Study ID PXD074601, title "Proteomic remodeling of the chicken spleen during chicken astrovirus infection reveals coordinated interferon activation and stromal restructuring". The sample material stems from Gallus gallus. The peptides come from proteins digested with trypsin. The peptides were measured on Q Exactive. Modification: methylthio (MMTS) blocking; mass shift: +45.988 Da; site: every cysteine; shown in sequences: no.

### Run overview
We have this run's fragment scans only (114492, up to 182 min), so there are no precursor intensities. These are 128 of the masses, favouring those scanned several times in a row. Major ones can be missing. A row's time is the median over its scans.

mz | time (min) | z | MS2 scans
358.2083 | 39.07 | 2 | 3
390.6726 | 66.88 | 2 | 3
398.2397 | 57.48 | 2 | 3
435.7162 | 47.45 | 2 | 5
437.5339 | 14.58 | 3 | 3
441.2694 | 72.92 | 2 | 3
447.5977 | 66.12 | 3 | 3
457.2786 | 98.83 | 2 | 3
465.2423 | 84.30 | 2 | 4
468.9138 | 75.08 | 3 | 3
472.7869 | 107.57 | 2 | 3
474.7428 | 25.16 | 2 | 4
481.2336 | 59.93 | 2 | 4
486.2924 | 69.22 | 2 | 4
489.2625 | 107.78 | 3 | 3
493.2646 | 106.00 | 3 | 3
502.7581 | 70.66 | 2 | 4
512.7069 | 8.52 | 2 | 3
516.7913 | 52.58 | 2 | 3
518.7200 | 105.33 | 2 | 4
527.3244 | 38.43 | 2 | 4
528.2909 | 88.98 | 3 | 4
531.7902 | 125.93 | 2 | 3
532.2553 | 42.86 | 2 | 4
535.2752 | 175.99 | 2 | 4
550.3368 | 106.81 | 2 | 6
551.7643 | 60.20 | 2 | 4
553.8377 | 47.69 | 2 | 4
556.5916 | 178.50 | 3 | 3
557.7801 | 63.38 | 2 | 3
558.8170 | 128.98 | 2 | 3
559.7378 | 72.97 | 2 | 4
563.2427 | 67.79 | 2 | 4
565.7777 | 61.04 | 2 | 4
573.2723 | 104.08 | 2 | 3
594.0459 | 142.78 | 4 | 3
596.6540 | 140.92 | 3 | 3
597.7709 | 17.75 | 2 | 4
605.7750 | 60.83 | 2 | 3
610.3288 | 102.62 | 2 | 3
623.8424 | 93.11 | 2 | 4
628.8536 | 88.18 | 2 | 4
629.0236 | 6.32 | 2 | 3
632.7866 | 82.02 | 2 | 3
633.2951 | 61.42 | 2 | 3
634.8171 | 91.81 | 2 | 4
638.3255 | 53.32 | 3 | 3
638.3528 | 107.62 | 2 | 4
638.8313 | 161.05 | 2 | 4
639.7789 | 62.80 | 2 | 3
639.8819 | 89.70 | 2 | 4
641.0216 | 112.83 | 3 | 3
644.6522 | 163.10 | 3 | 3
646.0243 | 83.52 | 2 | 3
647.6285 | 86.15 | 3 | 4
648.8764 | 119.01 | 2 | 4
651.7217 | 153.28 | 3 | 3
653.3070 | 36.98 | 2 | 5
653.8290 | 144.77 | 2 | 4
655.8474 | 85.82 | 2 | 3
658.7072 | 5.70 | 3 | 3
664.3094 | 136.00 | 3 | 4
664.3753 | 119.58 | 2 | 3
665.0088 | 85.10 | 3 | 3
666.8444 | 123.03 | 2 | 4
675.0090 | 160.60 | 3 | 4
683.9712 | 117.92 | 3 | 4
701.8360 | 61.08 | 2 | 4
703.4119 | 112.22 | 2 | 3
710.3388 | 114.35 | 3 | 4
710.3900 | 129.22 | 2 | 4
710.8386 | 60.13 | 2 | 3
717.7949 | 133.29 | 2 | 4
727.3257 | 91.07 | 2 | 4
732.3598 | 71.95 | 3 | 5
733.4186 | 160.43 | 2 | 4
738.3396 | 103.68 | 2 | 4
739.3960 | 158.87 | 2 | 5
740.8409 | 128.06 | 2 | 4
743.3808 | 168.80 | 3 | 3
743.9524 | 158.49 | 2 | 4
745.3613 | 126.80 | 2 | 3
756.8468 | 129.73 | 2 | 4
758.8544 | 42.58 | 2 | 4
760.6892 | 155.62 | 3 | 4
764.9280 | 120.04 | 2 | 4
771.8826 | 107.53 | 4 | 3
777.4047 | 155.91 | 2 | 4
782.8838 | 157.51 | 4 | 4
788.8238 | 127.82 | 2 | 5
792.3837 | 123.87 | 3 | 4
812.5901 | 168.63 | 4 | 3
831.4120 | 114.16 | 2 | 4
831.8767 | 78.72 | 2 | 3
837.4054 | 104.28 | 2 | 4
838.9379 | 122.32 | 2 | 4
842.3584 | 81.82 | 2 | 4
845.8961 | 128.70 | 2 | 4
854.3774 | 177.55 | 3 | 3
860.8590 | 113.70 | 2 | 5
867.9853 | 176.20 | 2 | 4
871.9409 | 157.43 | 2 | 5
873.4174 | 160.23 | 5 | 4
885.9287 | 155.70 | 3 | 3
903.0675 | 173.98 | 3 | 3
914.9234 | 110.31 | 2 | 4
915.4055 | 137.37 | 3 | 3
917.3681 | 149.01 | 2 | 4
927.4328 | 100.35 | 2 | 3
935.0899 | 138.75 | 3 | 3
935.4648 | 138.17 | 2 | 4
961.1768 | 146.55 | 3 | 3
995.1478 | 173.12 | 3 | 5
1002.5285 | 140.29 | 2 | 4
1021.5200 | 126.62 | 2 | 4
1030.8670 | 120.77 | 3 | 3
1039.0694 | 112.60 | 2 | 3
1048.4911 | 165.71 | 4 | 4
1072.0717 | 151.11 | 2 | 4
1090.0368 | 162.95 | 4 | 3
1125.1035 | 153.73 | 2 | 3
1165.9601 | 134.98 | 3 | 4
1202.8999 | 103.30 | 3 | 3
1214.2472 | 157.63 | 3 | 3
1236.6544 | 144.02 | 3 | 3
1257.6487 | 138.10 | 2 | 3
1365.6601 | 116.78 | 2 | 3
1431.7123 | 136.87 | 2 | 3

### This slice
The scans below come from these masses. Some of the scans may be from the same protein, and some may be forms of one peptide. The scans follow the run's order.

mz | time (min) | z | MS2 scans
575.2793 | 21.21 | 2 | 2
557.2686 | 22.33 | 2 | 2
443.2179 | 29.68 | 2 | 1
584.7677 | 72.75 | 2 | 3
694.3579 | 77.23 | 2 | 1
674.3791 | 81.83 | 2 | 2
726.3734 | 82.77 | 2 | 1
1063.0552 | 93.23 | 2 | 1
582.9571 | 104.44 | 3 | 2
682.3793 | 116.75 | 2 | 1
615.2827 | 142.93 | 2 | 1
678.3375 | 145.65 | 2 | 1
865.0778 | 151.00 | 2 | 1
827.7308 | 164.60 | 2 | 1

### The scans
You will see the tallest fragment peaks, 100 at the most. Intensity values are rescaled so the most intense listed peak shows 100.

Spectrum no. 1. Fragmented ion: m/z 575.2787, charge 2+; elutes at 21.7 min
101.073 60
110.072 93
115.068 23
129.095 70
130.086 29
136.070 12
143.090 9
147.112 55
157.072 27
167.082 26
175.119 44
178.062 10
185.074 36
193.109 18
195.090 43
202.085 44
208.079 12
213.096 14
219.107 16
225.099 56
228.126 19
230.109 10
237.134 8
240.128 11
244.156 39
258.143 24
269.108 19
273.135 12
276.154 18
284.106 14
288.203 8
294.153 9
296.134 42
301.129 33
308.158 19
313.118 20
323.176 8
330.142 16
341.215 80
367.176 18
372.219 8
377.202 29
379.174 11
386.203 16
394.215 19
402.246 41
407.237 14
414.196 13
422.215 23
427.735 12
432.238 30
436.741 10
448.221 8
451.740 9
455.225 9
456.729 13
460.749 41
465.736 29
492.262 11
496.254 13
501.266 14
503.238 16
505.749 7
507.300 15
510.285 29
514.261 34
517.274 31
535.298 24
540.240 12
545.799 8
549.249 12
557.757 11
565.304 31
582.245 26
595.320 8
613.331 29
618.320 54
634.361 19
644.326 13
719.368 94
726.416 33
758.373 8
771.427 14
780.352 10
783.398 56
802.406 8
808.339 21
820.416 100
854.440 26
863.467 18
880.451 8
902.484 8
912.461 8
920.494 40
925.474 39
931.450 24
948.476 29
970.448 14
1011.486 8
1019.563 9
Fragment annotation: 175.119 is y(1) +R, 288.203 is y(2) +L, 402.246 is y(3) +N, 517.274 is y(4) +D, 618.320 is y(5) +T, 719.368 is y(6) +T, 820.416 is y(7) +T, 948.476 is y(8) +Q, 202.085 is b(2) +SN, 330.142 is b(3) +Q, 802.406 is y(7)-H2O, 931.450 is y(8)-NH3, 465.736 is y(8)-H2O^2+
Top hit: SNQTTTDNLR
How sure: 0.99
From: CCR4-NOT transcription complex subunit 10 (CNOT10, Q5ZIW2)
Likely interfering peptide: GAVGHIVHTEK/2 at m/z 574.32, with 147.112 is y(1), 276.154 is y(2), 377.202 is y(3), 422.215 is b(5), 514.261 is y(4), 535.298 is b(6), 613.331 is y(5), 726.416 is y(6), 771.427 is b(8), 920.494 is y(8), 1019.563 is y(9)

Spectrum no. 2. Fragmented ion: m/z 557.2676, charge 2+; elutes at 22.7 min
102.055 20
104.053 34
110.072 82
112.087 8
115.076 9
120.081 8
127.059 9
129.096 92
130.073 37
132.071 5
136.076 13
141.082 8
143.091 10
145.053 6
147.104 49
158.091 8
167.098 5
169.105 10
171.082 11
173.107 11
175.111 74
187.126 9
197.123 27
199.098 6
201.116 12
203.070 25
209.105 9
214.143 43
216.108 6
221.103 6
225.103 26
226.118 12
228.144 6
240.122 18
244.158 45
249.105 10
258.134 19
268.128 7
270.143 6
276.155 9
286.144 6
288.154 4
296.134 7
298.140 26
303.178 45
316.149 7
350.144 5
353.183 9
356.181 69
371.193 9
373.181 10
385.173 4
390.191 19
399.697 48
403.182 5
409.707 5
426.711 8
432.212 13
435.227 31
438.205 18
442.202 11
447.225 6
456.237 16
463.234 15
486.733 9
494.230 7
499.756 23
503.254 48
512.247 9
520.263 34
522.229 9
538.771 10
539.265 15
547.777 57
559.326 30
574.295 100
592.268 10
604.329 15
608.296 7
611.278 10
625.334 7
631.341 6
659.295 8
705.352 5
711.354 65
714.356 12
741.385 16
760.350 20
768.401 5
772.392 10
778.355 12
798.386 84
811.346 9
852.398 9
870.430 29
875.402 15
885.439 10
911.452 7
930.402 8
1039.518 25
Fragment annotation: 303.178 is y(2) +QR, 503.254 is y(4) +AE, 574.295 is y(5) +A, 711.354 is y(6) +H, 356.181 is y(6)^2+, 798.386 is y(7) +S, 399.697 is y(7)^2+, 456.237 is y(8)^2+ +L, 499.756 is y(9)^2+ +S, 203.070 is b(2) +DS, 316.149 is b(3) +L, 403.182 is b(4) +S, 611.278 is b(6) +HA, 158.091 is y(1)-NH3, 298.140 is b(3)-H2O, 385.173 is b(4)-H2O, 522.229 is b(5)-H2O, 288.154 is a(3), 296.134 is SHA internal, 102.055 is Imm-E, 110.072 is Imm-H, 112.087 is Imm-R-NH3
Top hit: DSLSHAAEQR
How sure: 0.99
From: Huntingtin-interacting protein 1 (HIP1, A0A8V1AKR3)

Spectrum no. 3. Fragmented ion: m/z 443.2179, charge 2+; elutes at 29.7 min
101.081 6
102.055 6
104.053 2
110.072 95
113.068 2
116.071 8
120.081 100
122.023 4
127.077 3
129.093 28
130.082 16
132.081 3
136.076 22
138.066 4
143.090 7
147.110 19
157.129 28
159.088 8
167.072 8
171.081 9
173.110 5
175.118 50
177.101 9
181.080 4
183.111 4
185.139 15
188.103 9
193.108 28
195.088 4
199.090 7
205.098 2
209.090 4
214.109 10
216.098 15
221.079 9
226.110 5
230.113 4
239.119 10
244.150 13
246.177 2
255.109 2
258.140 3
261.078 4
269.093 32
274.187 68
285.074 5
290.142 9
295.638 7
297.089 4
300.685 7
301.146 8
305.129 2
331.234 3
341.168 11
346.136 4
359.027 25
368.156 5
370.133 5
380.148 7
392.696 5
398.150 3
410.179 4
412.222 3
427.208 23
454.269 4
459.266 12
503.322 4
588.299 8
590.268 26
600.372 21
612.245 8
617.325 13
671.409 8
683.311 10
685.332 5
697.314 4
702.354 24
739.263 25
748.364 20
Fragment annotation: 175.118 is y(1) +R, 274.187 is y(2) +V, 617.325 is y(5) +EVD, 748.364 is y(6) +M, 398.150 is b(3) +HME, 612.245 is b(5) +VD, 102.055 is Imm-E, 104.053 is Imm-M, 110.072 is Imm-H
Top hit: HMEVDVR
How sure: 0.98
From: Inter-alpha-trypsin inhibitor heavy chain 2 (ITIH2, A0A8V0XQ96)

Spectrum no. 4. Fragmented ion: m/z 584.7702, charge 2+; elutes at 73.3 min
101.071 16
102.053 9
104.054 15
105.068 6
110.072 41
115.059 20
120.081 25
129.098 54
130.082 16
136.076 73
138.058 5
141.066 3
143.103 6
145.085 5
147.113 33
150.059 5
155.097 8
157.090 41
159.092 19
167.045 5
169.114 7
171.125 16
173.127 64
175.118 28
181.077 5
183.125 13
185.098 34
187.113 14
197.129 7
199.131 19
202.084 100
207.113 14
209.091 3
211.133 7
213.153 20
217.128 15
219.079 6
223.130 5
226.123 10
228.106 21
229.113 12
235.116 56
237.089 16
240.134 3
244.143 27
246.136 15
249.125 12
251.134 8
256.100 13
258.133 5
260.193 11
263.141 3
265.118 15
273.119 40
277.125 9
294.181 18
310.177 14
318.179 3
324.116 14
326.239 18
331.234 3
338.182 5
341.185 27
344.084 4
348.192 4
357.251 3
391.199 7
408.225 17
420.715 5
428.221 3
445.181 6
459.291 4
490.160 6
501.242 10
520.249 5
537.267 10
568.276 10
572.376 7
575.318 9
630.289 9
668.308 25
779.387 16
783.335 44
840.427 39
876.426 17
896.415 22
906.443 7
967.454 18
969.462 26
Fragment annotation: 147.113 is y(1) +K, 294.181 is y(2) +F, 408.225 is y(3) +N, 537.267 is y(4) +E, 668.308 is y(5) +M, 783.335 is y(6) +D, 896.415 is y(7) +L, 967.454 is y(8) +A, 202.084 is b(2) +SN, 273.119 is b(3) +A, 391.199 is y(3)-NH3, 490.160 is DMEN internal, 104.054 is Imm-M, 120.081 is Imm-F
Top hit: SNALDMENFK
How sure: 0.99
From: Inter-alpha-trypsin inhibitor heavy chain 2 (ITIH2, A0A8V0XQ96)

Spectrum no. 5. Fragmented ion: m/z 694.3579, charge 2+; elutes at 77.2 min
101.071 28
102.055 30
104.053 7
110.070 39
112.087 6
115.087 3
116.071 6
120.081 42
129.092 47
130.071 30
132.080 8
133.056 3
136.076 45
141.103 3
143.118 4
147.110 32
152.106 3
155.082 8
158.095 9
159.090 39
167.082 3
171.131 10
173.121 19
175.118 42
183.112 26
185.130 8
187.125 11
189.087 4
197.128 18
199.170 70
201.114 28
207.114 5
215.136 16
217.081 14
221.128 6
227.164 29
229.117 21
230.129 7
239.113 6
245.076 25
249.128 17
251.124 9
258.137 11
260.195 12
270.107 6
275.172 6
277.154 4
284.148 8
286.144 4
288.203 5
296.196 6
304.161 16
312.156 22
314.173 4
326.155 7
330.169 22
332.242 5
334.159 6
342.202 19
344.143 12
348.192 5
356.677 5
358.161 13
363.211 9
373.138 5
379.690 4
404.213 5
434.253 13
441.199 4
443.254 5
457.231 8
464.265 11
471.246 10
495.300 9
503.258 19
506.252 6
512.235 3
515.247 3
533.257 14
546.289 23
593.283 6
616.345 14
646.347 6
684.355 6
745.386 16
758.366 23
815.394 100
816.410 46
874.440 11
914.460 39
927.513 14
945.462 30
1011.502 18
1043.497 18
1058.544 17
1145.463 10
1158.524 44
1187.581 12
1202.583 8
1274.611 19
Fragment annotation: 175.118 is y(1) +R, 503.258 is y(4) +AEQ, 616.345 is y(5) +L, 745.386 is y(6) +E, 816.410 is y(7) +A, 945.462 is y(8) +E, 1058.544 is y(9) +L, 1187.581 is y(10) +E, 1274.611 is y(11) +S, 330.169 is b(3) +ISE, 443.254 is b(4) +L, 158.095 is y(1)-NH3, 183.112 is b(2)-H2O, 312.156 is b(3)-H2O, 101.071 is Imm-Q, 102.055 is Imm-E, 112.087 is Imm-R-NH3
Top hit: ISELEAELAEQR
How sure: 0.98
From: Huntingtin-interacting protein 1 (HIP1, A0A8V1AKR3)

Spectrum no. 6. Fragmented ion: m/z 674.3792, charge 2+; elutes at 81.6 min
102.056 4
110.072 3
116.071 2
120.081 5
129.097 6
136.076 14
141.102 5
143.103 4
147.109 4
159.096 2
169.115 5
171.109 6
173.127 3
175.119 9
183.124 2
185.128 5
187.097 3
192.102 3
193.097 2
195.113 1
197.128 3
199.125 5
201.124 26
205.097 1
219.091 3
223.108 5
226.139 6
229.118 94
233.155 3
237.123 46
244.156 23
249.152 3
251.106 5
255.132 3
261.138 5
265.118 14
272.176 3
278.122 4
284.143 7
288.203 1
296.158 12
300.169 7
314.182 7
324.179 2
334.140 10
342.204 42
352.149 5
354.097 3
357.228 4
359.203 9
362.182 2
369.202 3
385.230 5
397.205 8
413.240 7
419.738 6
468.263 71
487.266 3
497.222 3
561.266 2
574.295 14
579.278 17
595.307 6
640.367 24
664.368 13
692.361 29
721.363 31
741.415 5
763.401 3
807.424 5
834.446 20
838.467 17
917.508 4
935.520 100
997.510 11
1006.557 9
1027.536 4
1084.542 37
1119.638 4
Fragment annotation: 640.367 is y(6), 741.415 is y(7) +T, 838.467 is y(8) +P, 419.738 is y(8)^2+, 935.520 is y(9) +P, 468.263 is y(9)^2+, 1006.557 is y(10) +A, 1119.638 is y(11) +L, 229.118 is b(2) +VE, 342.204 is b(3) +L, 413.240 is b(4) +A, 917.508 is y(9)-H2O, 201.124 is a(2), 185.128 is LA internal, 195.113 is PP internal, 579.278 is PPTPGE internal, 595.307 is PTPGEI internal, 102.056 is Imm-E
Top hit: VELAPPTPGEIPK
How sure: 0.99
From: ATP synthase subunit g (ATP5L, F1NIL3)
Likely interfering peptide: TYSYLFSQPSR/2 at m/z 674.83, with 175.119 is y(1), 265.118 is b(2), 352.149 is b(3), 359.203 is y(3), 487.266 is y(4), 574.295 is y(5), 721.363 is y(6), 834.446 is y(7), 997.510 is y(8), 1084.542 is y(9)

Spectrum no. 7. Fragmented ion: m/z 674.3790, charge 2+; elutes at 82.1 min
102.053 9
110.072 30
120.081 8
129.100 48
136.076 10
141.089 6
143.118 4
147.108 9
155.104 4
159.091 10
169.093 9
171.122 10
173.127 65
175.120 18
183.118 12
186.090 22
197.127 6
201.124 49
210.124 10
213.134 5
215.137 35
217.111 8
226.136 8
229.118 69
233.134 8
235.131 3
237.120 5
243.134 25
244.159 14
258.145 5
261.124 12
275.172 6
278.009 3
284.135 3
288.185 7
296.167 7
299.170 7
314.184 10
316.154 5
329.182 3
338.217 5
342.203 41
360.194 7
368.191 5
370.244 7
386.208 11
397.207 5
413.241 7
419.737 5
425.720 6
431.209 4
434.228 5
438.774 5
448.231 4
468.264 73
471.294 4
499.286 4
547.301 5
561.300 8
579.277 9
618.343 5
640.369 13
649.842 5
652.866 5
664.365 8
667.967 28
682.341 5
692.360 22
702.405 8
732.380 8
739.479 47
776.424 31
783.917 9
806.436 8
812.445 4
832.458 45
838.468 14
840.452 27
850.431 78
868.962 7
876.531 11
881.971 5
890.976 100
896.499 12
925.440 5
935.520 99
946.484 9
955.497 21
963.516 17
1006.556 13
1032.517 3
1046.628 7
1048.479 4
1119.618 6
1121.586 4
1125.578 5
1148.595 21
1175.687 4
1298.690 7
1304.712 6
The same precursor as scan 6. The peaks in common include scan 6's b(3), b(4), y(6), y(8), y(8)^2+, y(9), y(9)^2+ and y(10).
Fragment annotation: 640.369 is y(6), 838.468 is y(8) +PT, 419.737 is y(8)^2+, 935.520 is y(9) +P, 468.264 is y(9)^2+, 1006.556 is y(10) +A, 229.118 is b(2) +VE, 342.203 is b(3) +L, 413.241 is b(4) +A, 201.124 is a(2), 397.207 is PGEI internal, 579.277 is PPTPGE internal, 102.053 is Imm-E
Top hit: VELAPPTPGEIPK
How sure: 0.90
From: ATP synthase subunit g (ATP5L, F1NIL3)

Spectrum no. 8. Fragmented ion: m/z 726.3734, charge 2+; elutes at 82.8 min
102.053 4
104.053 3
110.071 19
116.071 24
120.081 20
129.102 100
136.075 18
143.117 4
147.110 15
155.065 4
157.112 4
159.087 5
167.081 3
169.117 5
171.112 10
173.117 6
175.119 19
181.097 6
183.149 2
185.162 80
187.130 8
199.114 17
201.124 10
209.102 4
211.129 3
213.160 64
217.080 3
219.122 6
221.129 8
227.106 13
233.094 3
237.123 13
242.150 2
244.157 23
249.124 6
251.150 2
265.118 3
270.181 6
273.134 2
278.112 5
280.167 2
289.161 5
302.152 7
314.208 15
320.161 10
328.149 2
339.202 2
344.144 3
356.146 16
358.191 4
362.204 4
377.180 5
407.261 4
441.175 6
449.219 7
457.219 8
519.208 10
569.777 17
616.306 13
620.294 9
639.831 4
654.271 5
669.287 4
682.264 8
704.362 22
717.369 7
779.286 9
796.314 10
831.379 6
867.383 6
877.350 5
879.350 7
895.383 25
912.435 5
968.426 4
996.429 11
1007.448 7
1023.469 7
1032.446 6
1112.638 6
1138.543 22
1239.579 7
Fragment annotation: -
Top hit: no peptide assigned

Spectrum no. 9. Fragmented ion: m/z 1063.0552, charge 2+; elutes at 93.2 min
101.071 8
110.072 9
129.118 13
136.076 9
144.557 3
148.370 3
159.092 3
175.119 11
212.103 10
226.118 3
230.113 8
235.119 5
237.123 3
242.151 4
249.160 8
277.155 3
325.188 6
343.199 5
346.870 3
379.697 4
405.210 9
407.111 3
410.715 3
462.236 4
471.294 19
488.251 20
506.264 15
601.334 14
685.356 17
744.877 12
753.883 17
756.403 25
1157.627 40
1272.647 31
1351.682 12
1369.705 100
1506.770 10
Fragment annotation: 175.119 is y(1) +R, 1157.627 is y(11), 1272.647 is y(12) +N[+0.9840], 1369.705 is y(13) +P, 685.356 is y(13)^2+, 1506.770 is y(14) +H, 753.883 is y(14)^2+, 277.155 is b(2) +YI, 405.210 is b(3) +Q, 506.264 is b(4) +T, 756.403 is b(6) +IH, 1351.682 is y(13)-H2O, 744.877 is y(14)-H2O^2+, 488.251 is b(4)-H2O, 601.334 is b(5)-H2O, 249.160 is a(2), 212.103 is QT-H2O internal, 230.113 is QT internal, 235.119 is HP internal, 242.151 is IQ internal, 325.188 is IQT-H2O internal, 343.199 is IQT internal, 101.071 is Imm-Q, 110.072 is Imm-H, 136.076 is Imm-Y
Top hit: YIQTIHPN[+0.9840]GGTNINEALLR
How sure: 0.90
From: Inter-alpha-trypsin inhibitor heavy chain 2 (ITIH2, A0A8V0XQ96)

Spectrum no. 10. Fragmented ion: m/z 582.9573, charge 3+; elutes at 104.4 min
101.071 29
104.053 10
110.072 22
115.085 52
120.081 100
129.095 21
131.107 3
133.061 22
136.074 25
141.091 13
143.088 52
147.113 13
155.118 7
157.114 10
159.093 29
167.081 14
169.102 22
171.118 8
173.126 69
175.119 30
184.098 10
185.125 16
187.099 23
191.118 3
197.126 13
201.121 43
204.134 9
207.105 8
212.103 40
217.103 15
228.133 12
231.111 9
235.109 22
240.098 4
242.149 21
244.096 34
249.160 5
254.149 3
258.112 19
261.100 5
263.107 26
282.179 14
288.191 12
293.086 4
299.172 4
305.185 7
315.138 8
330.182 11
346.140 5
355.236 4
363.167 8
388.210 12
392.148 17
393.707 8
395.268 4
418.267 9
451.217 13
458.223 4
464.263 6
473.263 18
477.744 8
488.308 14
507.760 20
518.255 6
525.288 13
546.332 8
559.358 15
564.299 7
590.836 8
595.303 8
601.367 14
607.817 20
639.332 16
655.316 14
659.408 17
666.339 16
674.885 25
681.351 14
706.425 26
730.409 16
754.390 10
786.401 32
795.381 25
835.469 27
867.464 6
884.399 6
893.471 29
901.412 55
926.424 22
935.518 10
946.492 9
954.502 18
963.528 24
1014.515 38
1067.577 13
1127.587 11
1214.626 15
Fragment annotation: 175.119 is y(1) +R, 525.288 is y(4) +HNV, 639.332 is y(5) +N, 786.401 is y(6) +F, 393.707 is y(6)^2+, 451.217 is y(7)^2+ +D, 1014.515 is y(8) +I, 507.760 is y(8)^2+, 1127.587 is y(9) +L, 564.299 is y(9)^2+, 1214.626 is y(10) +S, 607.817 is y(10)^2+, 681.351 is y(11)^2+ +F, 258.112 is b(3) +AAD, 884.399 is y(7)-NH3, 240.098 is b(3)-H2O, 115.085 is a(2), 363.167 is QFS internal, 101.071 is Imm-Q, 110.072 is Imm-H, 120.081 is Imm-F
Top hit: AADQFSLIDFNHNVR
How sure: 0.99
From: Inter-alpha-trypsin inhibitor heavy chain 2 (ITIH2, A0A8V0XQ96)

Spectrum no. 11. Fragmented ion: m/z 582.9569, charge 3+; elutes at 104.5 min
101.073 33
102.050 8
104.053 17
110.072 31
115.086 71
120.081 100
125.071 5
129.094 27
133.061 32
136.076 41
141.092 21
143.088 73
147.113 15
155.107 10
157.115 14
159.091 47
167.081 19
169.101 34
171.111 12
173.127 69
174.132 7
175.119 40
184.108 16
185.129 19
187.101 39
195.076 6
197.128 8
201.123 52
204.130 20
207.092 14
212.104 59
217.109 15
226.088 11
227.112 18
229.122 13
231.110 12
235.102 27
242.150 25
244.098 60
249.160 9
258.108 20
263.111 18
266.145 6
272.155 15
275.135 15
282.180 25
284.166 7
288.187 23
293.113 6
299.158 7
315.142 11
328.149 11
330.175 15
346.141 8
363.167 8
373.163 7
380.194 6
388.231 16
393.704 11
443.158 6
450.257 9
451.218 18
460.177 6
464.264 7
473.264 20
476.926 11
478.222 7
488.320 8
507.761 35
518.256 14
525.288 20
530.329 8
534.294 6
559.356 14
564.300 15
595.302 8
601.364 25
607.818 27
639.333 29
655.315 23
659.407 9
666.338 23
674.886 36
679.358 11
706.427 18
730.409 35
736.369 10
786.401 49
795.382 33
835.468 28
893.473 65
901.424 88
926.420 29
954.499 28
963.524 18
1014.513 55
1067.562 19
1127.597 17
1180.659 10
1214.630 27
Same precursor as scan 10 and at about the same time. Shared peaks include that scan's y(6)^2+, y(7)^2+, y(8), y(8)^2+, y(9), y(9)^2+, y(10) and y(10)^2+.
Fragment annotation: 175.119 is y(1) +R, 388.231 is y(3) +NV, 525.288 is y(4) +H, 639.333 is y(5) +N, 786.401 is y(6) +F, 393.704 is y(6)^2+, 901.424 is y(7) +D, 451.218 is y(7)^2+, 1014.513 is y(8) +I, 507.761 is y(8)^2+, 1127.597 is y(9) +L, 564.300 is y(9)^2+, 1214.630 is y(10) +S, 607.818 is y(10)^2+, 258.108 is b(3) +AAD, 125.071 is b(2)-H2O, 115.086 is a(2), 363.167 is QFS internal, 110.072 is Imm-H, 120.081 is Imm-F
Top hit: AADQFSLIDFNHNVR
How sure: 0.99
From: Inter-alpha-trypsin inhibitor heavy chain 2 (ITIH2, A0A8V0XQ96)

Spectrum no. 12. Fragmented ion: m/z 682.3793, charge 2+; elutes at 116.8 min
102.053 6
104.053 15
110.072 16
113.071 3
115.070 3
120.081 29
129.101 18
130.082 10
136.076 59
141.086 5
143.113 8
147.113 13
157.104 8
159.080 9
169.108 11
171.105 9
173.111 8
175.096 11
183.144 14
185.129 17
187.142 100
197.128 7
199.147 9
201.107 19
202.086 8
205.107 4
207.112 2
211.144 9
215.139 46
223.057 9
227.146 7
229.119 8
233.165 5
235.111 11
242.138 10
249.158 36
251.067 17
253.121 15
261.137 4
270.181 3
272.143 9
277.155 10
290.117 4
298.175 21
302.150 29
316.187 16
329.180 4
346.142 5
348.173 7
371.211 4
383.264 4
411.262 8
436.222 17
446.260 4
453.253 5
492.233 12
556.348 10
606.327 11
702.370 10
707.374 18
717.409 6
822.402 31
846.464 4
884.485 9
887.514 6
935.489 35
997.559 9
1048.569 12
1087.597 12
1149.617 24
Fragment annotation: 147.113 is y(1) +K, 436.222 is y(4) +GMT, 606.327 is y(6) +GI, 707.374 is y(7) +T, 822.402 is y(8) +D, 935.489 is y(9) +L, 1048.569 is y(10) +L, 1149.617 is y(11) +T, 215.139 is b(2) +TL, 316.187 is b(3) +T, 129.101 is y(1)-H2O, 197.128 is b(2)-H2O, 298.175 is b(3)-H2O, 411.262 is b(4)-H2O, 187.142 is a(2), 290.117 is GMT internal, 302.150 is IGM internal, 329.180 is TGIG internal, 104.053 is Imm-M
Top hit: TLTLLDTGIGMTK
How sure: 0.99
From: Heat shock cognate protein HSP 90-beta (HSP90AB1, Q04619)

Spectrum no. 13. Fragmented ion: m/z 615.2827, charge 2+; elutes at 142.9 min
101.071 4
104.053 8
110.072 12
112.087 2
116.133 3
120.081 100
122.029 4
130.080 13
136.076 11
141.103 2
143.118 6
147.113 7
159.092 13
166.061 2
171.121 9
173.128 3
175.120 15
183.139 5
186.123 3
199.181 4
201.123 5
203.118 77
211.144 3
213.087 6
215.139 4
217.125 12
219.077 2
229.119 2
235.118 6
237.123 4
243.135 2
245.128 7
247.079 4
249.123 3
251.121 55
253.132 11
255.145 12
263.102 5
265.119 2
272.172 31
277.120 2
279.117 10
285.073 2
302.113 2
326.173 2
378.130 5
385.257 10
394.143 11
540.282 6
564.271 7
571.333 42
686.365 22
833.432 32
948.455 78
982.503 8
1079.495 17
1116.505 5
Fragment annotation: 175.120 is y(1) +R, 272.172 is y(2) +P, 385.257 is y(3) +I, 571.333 is y(4) +W, 686.365 is y(5) +D, 255.145 is y(2)-NH3, 101.071 is Imm-Q, 112.087 is Imm-R-NH3, 159.092 is Imm-W
Top hit: GNEQDDWIPR
How sure: 0.70
From: GREB1 like retinoic acid receptor coactivator (GREB1L, A0A8V0XLL2), if the peptide is right

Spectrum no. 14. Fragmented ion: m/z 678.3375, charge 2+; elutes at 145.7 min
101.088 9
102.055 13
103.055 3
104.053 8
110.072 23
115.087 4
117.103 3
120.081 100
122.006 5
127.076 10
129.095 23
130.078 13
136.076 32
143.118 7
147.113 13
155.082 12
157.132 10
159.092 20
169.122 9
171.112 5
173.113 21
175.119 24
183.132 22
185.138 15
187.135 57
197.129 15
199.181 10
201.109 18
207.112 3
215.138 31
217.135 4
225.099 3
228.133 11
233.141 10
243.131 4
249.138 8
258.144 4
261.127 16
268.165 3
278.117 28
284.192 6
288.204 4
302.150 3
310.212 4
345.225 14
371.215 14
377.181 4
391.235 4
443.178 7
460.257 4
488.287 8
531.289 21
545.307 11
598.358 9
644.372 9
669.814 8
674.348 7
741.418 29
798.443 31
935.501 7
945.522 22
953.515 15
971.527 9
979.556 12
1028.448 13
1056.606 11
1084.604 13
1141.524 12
Fragment annotation: 147.113 is y(1) +K, 443.178 is y(3) +FC, 1028.448 is y(9), 1141.524 is y(10) +L, 215.138 is b(2) +IT, 197.129 is b(2)-H2O, 310.212 is b(3)-H2O, 669.814 is parent-NH3^2+, 102.055 is Imm-E, 120.081 is Imm-F
Top hit: ITLNTAVAEFCK
How sure: 0.50
From: CCR4-NOT transcription complex subunit 10 (CNOT10, Q5ZIW2), if the peptide is right

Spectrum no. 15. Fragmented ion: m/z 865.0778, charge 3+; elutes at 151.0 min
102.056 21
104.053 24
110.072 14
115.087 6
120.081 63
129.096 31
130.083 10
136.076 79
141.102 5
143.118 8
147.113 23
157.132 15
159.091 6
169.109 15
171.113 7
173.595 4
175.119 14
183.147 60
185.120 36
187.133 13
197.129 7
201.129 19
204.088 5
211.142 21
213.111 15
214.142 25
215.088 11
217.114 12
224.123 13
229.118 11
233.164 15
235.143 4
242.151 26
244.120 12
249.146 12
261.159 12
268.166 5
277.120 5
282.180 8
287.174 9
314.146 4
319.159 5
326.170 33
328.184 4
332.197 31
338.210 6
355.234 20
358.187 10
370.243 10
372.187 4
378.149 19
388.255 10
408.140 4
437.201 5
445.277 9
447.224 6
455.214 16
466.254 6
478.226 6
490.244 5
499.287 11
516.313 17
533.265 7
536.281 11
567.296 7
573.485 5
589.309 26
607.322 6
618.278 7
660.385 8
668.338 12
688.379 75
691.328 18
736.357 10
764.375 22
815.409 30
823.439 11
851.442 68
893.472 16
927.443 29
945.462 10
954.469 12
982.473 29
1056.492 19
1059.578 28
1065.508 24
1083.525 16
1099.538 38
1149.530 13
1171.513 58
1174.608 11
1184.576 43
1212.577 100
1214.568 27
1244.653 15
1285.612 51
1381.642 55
Fragment annotation: 147.113 is y(1) +K, 388.255 is y(3) +QL, 516.313 is y(4) +Q, 764.375 is y(6) +CV, 927.443 is y(7) +Y, 1056.492 is y(8) +E, 1171.513 is y(9) +D, 1381.642 is y(11) +PI, 691.328 is y(11)^2+, 490.244 is b(4), 589.309 is b(5) +V, 688.379 is b(6) +V, 851.442 is b(7) +Y, 982.473 is b(8) +M, 1083.525 is b(9) +T, 1212.577 is b(10) +E, 370.243 is y(3)-H2O, 499.287 is y(4)-NH3, 1065.508 is b(9)-H2O, 533.265 is b(9)-H2O^2+, 660.385 is a(6), 1184.576 is a(10), 229.118 is EV internal, 242.151 is QL internal, 277.120 is FE internal, 326.170 is PID internal, 328.184 is EVV internal, 408.140 is DEY internal, 455.214 is EPID internal, 618.278 is PIDEY internal, 102.056 is Imm-E, 104.053 is Imm-M, 120.081 is Imm-F, 136.076 is Imm-Y
Top hit: RGFEVVYMTEPIDEYCVQQLK
How sure: 0.99
From: Heat shock cognate protein HSP 90-beta (HSP90AB1, Q04619)

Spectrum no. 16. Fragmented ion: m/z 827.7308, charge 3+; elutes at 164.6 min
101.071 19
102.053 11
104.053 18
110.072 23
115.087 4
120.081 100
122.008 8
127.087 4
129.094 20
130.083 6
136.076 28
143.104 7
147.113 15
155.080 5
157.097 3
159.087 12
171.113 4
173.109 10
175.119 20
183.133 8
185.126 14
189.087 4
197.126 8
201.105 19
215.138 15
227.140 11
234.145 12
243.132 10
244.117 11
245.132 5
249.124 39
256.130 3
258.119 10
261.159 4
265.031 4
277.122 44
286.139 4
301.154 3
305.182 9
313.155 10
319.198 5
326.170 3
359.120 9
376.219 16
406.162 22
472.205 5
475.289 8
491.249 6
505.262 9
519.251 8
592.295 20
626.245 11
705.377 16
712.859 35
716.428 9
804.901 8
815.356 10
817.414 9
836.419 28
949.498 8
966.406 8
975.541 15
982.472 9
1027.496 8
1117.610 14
Fragment annotation: 147.113 is y(1) +K, 234.145 is y(2) +S, 305.182 is y(3) +A, 376.219 is y(4) +A, 475.289 is y(5) +V, 716.428 is y(7) +QL, 975.541 is y(10) +STA, 1117.610 is y(12) +AA, 277.122 is b(2) +FE, 406.162 is b(3) +E, 519.251 is b(4) +L, 626.245 is b(10)^2+, 249.124 is a(2), 491.249 is a(4), 171.113 is VA internal, 189.087 is ST internal, 215.138 is EL-CO internal, 243.132 is EL internal, 245.132 is LM internal, 101.071 is Imm-Q, 104.053 is Imm-M, 110.072 is Imm-H, 120.081 is Imm-F
Top hit: FEELMVCSHEIAASTAQLVAASK
How sure: 0.99
From: Huntingtin-interacting protein 1 (HIP1, A0A8V1AKR3)

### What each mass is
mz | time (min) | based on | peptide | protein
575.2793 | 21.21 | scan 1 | SNQTTTDNLR | CNOT10
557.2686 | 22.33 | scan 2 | DSLSHAAEQR | HIP1
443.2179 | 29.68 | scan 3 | HMEVDVR | ITIH2
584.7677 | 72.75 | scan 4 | SNALDMENFK | ITIH2
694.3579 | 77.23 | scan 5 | ISELEAELAEQR | HIP1
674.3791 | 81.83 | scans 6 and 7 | VELAPPTPGEIPK | ATP5L
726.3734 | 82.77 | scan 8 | unknown | -
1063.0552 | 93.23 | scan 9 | YIQTIHPN[+0.9840]GGTNINEALLR | ITIH2
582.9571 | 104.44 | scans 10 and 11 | AADQFSLIDFNHNVR | ITIH2
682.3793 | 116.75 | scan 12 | TLTLLDTGIGMTK | HSP90AB1
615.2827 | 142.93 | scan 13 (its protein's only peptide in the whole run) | GNEQDDWIPR (uncertain) | GREB1L, if the peptide is right (rests on one peptide)
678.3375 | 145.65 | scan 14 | ITLNTAVAEFCK (uncertain) | CNOT10, if the peptide is right
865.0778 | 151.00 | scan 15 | RGFEVVYMTEPIDEYCVQQLK | HSP90AB1
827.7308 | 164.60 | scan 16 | FEELMVCSHEIAASTAQLVAASK | HIP1

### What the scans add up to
- Scans 2, 5 and 16: 3 peptides of Huntingtin-interacting protein 1 (HIP1, A0A8V1AKR3). These scans cover residues 405-416, 574-583 and 917-939 of its 1041 residues.
- Scans 3, 4, 9, 10 and 11: 4 peptides of Inter-alpha-trypsin inhibitor heavy chain 2 (ITIH2, A0A8V0XQ96). These scans cover residues 215-224, 266-272, 400-414 and 434-452 of its 1004 residues.
- Scans 12 and 15: 2 peptides of Heat shock cognate protein HSP 90-beta (HSP90AB1, Q04619). These scans cover residues 83-95 and 507-527 of its 725 residues.